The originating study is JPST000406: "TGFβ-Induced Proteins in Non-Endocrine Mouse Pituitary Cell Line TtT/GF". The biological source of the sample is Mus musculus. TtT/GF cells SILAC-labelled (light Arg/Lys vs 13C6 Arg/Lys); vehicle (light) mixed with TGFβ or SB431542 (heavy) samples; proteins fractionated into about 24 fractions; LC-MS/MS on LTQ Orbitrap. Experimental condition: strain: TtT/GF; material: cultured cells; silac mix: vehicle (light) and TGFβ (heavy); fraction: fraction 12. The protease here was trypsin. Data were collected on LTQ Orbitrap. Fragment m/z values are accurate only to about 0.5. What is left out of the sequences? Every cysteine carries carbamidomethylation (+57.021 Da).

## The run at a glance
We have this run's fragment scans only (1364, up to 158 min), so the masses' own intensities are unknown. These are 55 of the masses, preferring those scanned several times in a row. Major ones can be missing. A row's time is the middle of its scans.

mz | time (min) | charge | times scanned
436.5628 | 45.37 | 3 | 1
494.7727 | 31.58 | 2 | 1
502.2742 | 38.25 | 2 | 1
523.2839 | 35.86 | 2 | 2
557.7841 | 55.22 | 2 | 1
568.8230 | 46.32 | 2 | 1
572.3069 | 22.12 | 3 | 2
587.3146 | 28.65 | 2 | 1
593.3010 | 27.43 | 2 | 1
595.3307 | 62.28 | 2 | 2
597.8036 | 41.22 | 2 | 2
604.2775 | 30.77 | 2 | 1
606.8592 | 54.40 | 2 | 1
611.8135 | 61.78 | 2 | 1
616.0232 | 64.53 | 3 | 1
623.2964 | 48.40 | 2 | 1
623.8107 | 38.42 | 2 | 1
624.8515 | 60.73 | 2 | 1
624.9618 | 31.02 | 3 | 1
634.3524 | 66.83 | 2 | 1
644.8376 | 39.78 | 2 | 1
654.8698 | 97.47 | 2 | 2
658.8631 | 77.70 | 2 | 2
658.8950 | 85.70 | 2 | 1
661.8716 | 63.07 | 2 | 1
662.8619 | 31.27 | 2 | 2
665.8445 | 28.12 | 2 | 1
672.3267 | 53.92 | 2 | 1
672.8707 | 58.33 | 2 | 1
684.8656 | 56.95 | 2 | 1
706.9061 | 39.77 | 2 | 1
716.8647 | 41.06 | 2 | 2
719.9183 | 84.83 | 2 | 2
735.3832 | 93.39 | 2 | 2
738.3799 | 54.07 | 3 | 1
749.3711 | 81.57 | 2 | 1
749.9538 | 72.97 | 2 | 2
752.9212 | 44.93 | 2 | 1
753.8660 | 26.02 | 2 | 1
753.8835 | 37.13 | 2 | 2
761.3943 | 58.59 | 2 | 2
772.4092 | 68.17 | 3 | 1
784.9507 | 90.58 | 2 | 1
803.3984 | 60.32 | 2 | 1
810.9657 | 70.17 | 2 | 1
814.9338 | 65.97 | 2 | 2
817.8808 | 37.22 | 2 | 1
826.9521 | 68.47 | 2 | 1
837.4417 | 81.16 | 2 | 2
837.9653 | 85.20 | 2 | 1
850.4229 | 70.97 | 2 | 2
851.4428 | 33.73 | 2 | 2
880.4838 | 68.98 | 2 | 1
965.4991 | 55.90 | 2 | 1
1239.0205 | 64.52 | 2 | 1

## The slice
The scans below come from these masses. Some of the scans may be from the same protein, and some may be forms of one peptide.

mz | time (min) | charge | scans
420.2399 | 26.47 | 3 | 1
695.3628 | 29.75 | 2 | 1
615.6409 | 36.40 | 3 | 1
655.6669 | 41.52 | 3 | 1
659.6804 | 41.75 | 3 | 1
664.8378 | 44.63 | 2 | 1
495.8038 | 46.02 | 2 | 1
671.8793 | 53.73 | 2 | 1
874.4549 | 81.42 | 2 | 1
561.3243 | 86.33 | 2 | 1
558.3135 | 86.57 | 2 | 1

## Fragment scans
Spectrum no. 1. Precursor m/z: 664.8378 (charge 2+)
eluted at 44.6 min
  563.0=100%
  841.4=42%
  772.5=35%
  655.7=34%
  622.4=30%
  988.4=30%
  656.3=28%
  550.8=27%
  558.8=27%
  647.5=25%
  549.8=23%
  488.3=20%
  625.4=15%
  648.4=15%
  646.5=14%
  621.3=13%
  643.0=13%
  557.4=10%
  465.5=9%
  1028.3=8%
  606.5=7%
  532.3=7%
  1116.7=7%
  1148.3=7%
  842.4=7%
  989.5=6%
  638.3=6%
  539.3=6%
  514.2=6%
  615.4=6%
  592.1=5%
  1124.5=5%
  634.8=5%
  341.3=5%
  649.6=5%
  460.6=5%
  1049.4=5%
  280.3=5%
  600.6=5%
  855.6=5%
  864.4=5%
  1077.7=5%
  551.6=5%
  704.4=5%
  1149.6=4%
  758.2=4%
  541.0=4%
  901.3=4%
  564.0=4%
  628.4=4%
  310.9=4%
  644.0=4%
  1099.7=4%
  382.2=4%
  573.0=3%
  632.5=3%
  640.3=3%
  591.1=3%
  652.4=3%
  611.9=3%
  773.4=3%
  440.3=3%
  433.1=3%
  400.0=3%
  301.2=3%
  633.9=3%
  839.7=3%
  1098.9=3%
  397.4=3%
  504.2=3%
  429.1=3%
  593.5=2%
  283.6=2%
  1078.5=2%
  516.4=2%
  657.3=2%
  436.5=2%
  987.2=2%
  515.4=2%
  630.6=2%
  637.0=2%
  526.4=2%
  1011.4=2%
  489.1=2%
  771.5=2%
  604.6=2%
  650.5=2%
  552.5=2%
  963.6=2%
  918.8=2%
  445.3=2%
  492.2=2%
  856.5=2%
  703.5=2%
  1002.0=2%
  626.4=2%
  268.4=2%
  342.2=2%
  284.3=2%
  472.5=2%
Sequence: VLQSEFCNAVR[+6.0201] (prob. 0.99)
Fragment annotation: y2 = 280.3, y4 = 465.5, y5 = 625.4, y6 = 772.5, y8 = 988.4, y9 = 1116.7, y9²⁺ = 558.8, b3 = 341.3, b5 = 557.4, b6 = 704.4, b7 = 864.4, y9-H2O²⁺ = 549.8, b5-H2O = 539.3, p-H2O²⁺ = 655.7, y5 13C = 626.4, y6 13C = 773.4, y8 13C = 989.5

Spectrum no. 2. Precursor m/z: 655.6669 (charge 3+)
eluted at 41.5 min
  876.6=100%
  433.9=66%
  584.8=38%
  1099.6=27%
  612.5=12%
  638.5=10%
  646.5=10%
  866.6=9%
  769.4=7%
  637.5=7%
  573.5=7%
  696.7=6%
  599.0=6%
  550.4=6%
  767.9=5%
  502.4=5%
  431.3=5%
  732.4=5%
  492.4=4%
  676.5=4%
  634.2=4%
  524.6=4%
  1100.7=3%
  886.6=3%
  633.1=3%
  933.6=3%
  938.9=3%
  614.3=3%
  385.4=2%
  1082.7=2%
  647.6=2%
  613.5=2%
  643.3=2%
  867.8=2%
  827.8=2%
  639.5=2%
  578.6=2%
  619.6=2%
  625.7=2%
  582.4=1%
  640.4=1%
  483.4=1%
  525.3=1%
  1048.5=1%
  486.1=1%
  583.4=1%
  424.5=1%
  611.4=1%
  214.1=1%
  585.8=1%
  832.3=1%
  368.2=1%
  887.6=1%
Sequence: VNPFRPGDSEPPVAAGAQR (prob. 0.99)
Fragment annotation: y4 = 431.3, y5 = 502.4, y6 = 573.5, y8 = 769.4, y9 = 866.6, y9²⁺ = 433.9, y11 = 1082.7, y14²⁺ = 676.5, y17²⁺ = 876.6, y17³⁺ = 584.8, y18²⁺ = 933.6, b10 = 1099.6, b10²⁺ = 550.4, b11²⁺ = 599.0, b14²⁺ = 732.4, b15²⁺ = 767.9, b12-H2O²⁺ = 638.5, y9 13C = 867.8, b10 13C = 1100.7

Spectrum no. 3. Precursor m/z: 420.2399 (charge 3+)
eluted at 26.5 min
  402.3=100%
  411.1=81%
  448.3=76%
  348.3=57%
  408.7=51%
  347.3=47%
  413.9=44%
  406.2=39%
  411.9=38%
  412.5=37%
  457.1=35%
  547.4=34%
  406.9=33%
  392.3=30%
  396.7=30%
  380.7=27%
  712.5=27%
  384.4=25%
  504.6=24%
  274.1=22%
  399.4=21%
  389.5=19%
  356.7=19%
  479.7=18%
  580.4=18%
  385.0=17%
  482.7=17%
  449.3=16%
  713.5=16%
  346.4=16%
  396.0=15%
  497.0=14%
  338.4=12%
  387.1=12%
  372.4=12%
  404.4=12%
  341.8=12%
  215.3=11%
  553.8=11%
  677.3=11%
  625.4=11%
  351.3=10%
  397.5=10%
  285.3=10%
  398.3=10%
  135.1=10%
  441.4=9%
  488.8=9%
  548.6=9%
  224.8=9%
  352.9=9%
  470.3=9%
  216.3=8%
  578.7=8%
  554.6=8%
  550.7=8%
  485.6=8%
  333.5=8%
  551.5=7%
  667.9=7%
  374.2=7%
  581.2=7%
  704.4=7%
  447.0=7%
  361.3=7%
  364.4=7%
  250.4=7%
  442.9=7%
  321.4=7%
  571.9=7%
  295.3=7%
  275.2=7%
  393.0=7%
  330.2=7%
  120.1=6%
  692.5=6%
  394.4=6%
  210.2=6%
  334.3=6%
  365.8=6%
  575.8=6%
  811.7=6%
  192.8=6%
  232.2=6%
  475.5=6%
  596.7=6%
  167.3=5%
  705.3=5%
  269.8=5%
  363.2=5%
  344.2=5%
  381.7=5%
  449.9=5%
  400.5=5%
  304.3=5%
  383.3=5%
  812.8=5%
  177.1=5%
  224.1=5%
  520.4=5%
Sequence: VK[+6.0201]GEYEVTPPK[+6.0201] (prob. 0.99)
Fragment annotation: y3 = 347.3, y4 = 448.3, y4²⁺ = 224.8, y5 = 547.4, y10²⁺ = 580.4, b6 = 712.5, b6²⁺ = 356.7, b7²⁺ = 406.2, b8²⁺ = 457.1, b10²⁺ = 553.8, y1-H2O = 135.1, b4-H2O = 402.3, y5²⁺ or b3-NH3 = 274.1, y4 13C = 449.3, y5 13C = 548.6, b6 13C = 713.5

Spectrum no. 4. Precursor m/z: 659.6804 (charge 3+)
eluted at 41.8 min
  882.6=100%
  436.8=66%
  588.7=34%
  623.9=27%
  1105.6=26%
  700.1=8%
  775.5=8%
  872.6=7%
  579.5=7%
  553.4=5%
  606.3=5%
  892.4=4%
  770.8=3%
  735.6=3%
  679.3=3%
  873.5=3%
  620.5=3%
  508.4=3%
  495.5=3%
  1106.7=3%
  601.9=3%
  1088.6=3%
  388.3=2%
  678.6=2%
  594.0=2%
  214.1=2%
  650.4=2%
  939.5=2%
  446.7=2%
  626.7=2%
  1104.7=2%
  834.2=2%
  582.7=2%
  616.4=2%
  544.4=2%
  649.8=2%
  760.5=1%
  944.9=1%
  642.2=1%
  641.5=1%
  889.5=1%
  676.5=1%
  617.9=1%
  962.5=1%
Compared with scan 2, the neutral mass is about 12.04 Da heavier. Moved by the same mass, divided by the ion's charge: that scan's y17²⁺ to 882.6, y17³⁺ to 588.7, y18²⁺ to 939.5.
Sequence: VNPFR[+6.0201]PGDSEPPVAAGAQR[+6.0201] (prob. 0.99)
Fragment annotation: y5 = 508.4, y6 = 579.5, y7 = 678.6, y8 = 775.5, y9 = 872.6, y9²⁺ = 436.8, y14²⁺ = 679.3, y17²⁺ = 882.6, y17³⁺ = 588.7, y18²⁺ = 939.5, b2 = 214.1, b5 = 620.5, b10 = 1105.6, b10²⁺ = 553.4, b11²⁺ = 601.9, b12²⁺ = 650.4, b13²⁺ = 700.1, b14²⁺ = 735.6, b15²⁺ = 770.8, b10 13C = 1106.7

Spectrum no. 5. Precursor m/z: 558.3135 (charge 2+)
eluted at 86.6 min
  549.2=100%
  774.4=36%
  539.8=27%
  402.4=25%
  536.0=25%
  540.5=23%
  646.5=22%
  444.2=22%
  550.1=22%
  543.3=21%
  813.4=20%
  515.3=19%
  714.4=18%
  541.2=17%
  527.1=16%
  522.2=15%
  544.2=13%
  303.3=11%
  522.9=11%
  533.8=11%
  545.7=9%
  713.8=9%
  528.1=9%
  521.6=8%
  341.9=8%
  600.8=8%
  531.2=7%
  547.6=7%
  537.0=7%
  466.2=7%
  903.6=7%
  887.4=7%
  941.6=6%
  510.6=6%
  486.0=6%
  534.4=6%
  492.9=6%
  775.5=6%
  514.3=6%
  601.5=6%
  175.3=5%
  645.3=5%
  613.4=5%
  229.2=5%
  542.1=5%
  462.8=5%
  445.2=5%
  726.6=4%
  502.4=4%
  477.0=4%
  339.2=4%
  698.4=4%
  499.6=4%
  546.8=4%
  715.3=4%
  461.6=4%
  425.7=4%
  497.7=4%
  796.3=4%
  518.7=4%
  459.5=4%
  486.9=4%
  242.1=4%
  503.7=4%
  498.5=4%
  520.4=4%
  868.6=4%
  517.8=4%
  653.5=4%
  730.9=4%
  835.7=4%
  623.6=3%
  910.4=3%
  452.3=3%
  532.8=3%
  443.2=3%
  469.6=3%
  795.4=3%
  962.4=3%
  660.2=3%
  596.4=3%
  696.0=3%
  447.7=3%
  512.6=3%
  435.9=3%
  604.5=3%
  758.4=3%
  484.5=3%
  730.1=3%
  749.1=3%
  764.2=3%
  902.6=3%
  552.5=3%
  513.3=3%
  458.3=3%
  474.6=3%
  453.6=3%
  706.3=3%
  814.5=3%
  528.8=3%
Sequence: DLIQMLVQR (prob. 0.99)
Fragment annotation: y2 = 303.3, y3 = 402.4, y4 = 515.3, y5 = 646.5, y6 = 774.4, y7²⁺ = 444.2, b2 = 229.2, b5 = 601.5, b6 = 714.4, b7 = 813.4, b8 = 941.6, b4-H2O = 452.3, b7-H2O = 795.4, p-H2O²⁺ = 549.2, b6 13C = 715.3, y6 13C = 775.5, b7 13C = 814.5

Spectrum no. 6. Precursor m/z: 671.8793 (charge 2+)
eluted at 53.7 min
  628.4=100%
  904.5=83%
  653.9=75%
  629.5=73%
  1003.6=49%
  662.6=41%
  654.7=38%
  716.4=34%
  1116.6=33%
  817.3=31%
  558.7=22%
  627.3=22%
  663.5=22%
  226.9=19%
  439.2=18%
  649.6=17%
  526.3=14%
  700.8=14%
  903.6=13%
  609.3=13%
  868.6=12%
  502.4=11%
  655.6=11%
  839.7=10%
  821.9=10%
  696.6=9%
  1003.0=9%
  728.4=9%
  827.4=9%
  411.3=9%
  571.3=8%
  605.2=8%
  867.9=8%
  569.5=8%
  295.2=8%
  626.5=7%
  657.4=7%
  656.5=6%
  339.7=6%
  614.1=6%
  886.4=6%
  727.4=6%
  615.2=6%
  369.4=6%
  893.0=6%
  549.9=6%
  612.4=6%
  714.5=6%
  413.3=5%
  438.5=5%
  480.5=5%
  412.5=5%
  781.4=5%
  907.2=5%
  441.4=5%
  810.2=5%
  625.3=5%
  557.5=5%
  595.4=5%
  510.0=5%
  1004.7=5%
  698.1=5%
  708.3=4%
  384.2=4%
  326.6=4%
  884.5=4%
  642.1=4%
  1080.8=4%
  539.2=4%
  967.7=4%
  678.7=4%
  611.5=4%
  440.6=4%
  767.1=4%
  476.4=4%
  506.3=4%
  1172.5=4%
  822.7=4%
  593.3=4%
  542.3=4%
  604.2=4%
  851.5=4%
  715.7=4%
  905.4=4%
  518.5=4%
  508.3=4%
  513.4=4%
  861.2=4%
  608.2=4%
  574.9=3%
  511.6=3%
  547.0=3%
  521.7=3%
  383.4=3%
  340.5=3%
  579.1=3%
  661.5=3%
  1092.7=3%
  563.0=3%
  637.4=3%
Sequence: LLIVSTSPYSEK[+6.0201] (prob. 0.99)
Fragment annotation: y6 = 716.4, y7 = 817.3, y8 = 904.5, y9 = 1003.6, y9²⁺ = 502.4, y10 = 1116.6, y10²⁺ = 558.7, b2 = 226.9, b4 = 439.2, b5 = 526.3, b6 = 627.3, b7 = 714.5, y8-H2O = 886.4, b5-H2O = 508.3, b6-H2O = 609.3, b7-H2O = 696.6, b11-H2O = 1172.5, a4 = 411.3, p-H2O²⁺ = 662.6, y8 13C = 905.4, y9 13C = 1004.7

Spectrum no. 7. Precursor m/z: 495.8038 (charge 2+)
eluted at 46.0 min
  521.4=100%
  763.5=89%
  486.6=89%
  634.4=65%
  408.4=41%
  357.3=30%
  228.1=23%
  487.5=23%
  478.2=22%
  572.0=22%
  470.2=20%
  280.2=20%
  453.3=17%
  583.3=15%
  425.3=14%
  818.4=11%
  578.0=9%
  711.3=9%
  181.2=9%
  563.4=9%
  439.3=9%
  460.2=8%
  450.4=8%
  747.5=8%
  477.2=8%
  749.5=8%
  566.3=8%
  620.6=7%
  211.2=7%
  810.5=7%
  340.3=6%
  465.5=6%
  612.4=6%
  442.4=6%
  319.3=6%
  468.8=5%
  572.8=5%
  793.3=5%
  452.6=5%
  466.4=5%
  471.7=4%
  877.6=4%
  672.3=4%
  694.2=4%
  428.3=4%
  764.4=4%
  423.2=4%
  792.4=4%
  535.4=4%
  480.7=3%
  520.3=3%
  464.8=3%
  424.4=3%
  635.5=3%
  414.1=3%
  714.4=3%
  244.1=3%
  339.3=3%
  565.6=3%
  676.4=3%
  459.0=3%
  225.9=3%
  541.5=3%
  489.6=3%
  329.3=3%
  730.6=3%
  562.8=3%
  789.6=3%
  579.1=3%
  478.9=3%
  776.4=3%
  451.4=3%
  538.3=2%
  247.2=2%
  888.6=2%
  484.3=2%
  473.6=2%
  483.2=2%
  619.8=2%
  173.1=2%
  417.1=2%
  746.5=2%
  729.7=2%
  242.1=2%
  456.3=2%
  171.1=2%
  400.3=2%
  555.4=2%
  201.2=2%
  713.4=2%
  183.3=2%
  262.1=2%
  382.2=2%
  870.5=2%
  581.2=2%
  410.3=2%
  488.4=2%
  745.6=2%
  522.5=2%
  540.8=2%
Sequence: LNEILQVR[+6.0201] (prob. 0.99)
Fragment annotation: y1 = 181.2, y2 = 280.2, y3 = 408.4, y4 = 521.4, y5 = 634.4, y6 = 763.5, y7 = 877.6, y7²⁺ = 439.3, b2 = 228.1, b3 = 357.3, b4 = 470.2, b5 = 583.3, b6 = 711.3, b7 = 810.5, b2-NH3 = 211.2, b3-NH3 = 340.3, b4-NH3 = 453.3, b7-H2O = 792.4, p-H2O²⁺ = 486.6, y4 13C = 522.5, y5 13C = 635.5, y6 13C = 764.4

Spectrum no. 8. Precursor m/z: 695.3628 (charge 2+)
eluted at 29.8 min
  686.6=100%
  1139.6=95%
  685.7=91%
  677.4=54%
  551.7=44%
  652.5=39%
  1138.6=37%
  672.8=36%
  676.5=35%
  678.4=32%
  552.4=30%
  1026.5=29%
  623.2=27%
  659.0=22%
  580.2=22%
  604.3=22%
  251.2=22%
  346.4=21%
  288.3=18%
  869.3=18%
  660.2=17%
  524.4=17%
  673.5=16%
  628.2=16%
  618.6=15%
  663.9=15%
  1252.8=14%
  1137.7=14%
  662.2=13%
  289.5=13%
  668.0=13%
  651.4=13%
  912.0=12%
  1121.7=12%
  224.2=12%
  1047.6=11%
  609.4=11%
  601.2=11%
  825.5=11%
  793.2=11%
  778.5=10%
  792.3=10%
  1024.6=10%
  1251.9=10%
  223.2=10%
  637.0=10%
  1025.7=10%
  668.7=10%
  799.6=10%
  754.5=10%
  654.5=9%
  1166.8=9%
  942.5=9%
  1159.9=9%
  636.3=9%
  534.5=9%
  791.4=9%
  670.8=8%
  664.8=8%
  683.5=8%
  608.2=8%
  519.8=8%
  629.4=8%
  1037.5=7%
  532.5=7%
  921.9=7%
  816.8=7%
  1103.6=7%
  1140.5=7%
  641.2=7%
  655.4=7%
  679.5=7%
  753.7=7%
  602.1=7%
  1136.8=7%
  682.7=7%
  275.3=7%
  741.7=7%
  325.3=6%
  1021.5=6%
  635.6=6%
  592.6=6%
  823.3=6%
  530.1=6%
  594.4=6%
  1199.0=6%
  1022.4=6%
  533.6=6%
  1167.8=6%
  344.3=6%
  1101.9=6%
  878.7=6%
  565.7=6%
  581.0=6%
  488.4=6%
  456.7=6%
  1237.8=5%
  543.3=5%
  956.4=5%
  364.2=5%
Sequence: HIINSAAAQMEAK[+6.0201] (prob. 0.99)
Fragment annotation: y2 = 224.2, y6 = 683.5, y7 = 754.5, y8 = 825.5, y10 = 1026.5, y11 = 1139.6, y12 = 1252.8, b2 = 251.2, b3 = 364.2, b6 = 636.3, b8 = 778.5, b10 = 1037.5, b12 = 1237.8, y5-H2O = 594.4, y11-H2O = 1121.7, b3-H2O = 346.4, a2 = 223.2, p-H2O²⁺ = 686.6, y11 13C = 1140.5

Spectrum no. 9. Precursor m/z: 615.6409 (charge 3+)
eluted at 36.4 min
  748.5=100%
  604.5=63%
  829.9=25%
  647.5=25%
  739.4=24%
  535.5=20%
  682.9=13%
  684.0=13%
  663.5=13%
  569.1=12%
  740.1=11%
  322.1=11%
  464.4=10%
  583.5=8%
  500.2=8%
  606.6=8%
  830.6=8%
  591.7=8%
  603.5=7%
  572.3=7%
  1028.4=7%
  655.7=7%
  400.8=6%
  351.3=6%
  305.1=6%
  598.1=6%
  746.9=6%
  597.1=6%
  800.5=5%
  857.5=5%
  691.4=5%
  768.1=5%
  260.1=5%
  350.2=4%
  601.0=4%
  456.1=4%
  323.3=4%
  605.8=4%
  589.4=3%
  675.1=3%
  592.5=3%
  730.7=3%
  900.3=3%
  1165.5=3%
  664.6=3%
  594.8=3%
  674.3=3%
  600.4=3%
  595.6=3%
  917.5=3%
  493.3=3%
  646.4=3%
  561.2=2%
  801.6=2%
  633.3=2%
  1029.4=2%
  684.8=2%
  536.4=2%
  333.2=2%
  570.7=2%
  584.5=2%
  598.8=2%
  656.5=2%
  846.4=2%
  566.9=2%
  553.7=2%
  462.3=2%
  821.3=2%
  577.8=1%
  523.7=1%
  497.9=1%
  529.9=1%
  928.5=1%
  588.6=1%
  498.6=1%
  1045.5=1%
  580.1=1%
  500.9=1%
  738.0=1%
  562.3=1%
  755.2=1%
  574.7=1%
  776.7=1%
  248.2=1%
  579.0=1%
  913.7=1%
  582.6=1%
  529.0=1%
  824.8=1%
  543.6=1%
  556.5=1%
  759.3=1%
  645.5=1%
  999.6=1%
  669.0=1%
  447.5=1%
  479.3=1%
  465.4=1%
Sequence: WYEETHAQHQALGIR[+6.0201] (prob. 0.98)
Fragment annotation: y3 = 351.3, y4 = 464.4, y5 = 535.5, y6 = 663.5, y7 = 800.5, y7²⁺ = 400.8, y10²⁺ = 569.1, y13²⁺ = 748.5, y14²⁺ = 829.9, b2 = 350.2, b7 = 917.5, y6-NH3 = 646.4, a2 = 322.1, y4 13C = 465.4, y5 13C = 536.4, y6 13C = 664.6, y7 13C = 801.6

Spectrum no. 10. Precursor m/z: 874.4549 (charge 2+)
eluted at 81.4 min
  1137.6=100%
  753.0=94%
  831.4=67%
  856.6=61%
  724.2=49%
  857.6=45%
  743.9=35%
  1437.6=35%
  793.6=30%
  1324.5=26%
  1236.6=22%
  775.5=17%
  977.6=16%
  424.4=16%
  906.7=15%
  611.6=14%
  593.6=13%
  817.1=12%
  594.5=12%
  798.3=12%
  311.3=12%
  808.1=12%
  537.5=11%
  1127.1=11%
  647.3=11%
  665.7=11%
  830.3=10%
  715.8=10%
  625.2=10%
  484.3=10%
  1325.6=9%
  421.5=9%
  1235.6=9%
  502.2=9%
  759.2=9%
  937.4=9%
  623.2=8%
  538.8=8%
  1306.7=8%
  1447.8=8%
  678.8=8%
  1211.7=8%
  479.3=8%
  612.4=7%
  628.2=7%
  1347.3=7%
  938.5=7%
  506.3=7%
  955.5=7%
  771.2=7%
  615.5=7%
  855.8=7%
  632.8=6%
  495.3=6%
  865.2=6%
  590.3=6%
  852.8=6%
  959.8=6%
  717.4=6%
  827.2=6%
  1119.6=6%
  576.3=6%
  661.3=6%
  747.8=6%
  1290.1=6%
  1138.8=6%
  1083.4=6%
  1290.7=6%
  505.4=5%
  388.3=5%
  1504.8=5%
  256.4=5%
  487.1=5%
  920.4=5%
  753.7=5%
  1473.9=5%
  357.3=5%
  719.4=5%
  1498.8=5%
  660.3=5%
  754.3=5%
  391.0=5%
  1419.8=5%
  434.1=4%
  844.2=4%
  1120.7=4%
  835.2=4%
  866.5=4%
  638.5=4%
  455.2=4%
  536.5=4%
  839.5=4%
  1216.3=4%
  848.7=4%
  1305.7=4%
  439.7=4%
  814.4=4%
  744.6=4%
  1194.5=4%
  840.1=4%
Sequence: DQGPNVCALQQILGTK[+6.0201] (prob. 0.99)
Fragment annotation: y3 = 311.3, y4 = 424.4, y5 = 537.5, y6 = 665.7, y7 = 793.6, y8 = 906.7, y9 = 977.6, y10 = 1137.6, y11 = 1236.6, y13 = 1447.8, y13²⁺ = 724.2, y14 = 1504.8, y14²⁺ = 753.0, y15²⁺ = 817.1, b6 = 611.6, b9 = 955.5, b10 = 1083.4, b11 = 1211.7, b12 = 1324.5, b13 = 1437.6, y7-H2O = 775.5, y9-H2O = 959.8, y15-H2O²⁺ = 808.1, b5-NH3 = 495.3, b7-NH3 = 754.3, b9-H2O = 937.4, b11-NH3 = 1194.5, b12-H2O = 1306.7, b13-H2O = 1419.8, a5 = 484.3, a8 = 814.4, b6 13C = 612.4, b12 13C = 1325.6

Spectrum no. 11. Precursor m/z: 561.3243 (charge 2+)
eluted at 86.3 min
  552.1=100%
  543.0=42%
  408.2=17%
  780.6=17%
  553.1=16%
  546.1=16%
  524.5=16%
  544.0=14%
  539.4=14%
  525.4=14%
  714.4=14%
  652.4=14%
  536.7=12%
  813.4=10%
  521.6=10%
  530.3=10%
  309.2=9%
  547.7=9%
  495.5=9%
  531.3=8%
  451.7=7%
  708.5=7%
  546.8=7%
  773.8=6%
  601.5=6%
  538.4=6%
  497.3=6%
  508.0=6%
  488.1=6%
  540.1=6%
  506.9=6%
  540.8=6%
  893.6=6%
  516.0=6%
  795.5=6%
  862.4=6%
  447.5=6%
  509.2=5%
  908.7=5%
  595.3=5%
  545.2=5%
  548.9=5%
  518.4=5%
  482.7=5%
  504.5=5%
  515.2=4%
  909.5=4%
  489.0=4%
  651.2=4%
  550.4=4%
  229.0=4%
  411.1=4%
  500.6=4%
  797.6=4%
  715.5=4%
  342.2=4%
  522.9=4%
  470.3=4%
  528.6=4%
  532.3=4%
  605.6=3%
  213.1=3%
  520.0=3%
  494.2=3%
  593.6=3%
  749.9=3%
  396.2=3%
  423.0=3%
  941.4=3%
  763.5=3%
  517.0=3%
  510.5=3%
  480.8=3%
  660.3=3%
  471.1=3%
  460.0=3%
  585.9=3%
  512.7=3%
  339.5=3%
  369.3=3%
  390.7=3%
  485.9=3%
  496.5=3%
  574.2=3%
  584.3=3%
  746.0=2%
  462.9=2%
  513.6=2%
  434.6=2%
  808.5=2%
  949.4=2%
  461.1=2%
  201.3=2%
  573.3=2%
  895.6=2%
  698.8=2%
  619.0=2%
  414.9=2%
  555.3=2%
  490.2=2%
Compared with scan 5, the neutral mass is about 6.02 Da heavier. Recurring here: that scan's b5, b6 and b7. Shifted by that mass: that scan's y2 to 309.2, y3 to 408.2, y4 to 521.6, y5 to 652.4, y6 to 780.6.
Sequence: DLIQMLVQR[+6.0201] (prob. 0.99)
Fragment annotation: y2 = 309.2, y3 = 408.2, y4 = 521.6, y5 = 652.4, y6 = 780.6, y7 = 893.6, b3 = 342.2, b4 = 470.3, b5 = 601.5, b6 = 714.4, b7 = 813.4, b5-NH3 = 584.3, b7-H2O = 795.5, p-H2O²⁺ = 552.1, b6 13C = 715.5

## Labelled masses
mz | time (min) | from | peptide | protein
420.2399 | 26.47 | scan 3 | VK[+6.0201]GEYEVTPPK[+6.0201] | Ahnak
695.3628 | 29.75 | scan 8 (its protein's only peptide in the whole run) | HIINSAAAQMEAK[+6.0201] | Mroh1 (rests on one peptide)
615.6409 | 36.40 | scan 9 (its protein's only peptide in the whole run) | WYEETHAQHQALGIR[+6.0201] | Map1s (rests on one peptide)
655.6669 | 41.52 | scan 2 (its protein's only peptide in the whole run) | VNPFRPGDSEPPVAAGAQR | Zyx (rests on one peptide)
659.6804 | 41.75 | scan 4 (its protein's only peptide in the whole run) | VNPFR[+6.0201]PGDSEPPVAAGAQR[+6.0201] | Zyx (rests on one peptide)
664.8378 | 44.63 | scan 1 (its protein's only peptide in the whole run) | VLQSEFCNAVR[+6.0201] | Lin7c (rests on one peptide)
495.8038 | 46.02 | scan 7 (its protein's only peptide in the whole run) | LNEILQVR[+6.0201] | Eif3c (rests on one peptide)
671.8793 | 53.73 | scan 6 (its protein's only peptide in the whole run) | LLIVSTSPYSEK[+6.0201] | Ruvbl2 (rests on one peptide)
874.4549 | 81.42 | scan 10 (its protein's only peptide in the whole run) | DQGPNVCALQQILGTK[+6.0201] | Postn (rests on one peptide)
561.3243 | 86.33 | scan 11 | DLIQMLVQR[+6.0201] | Top2b
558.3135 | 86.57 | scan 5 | DLIQMLVQR | Top2b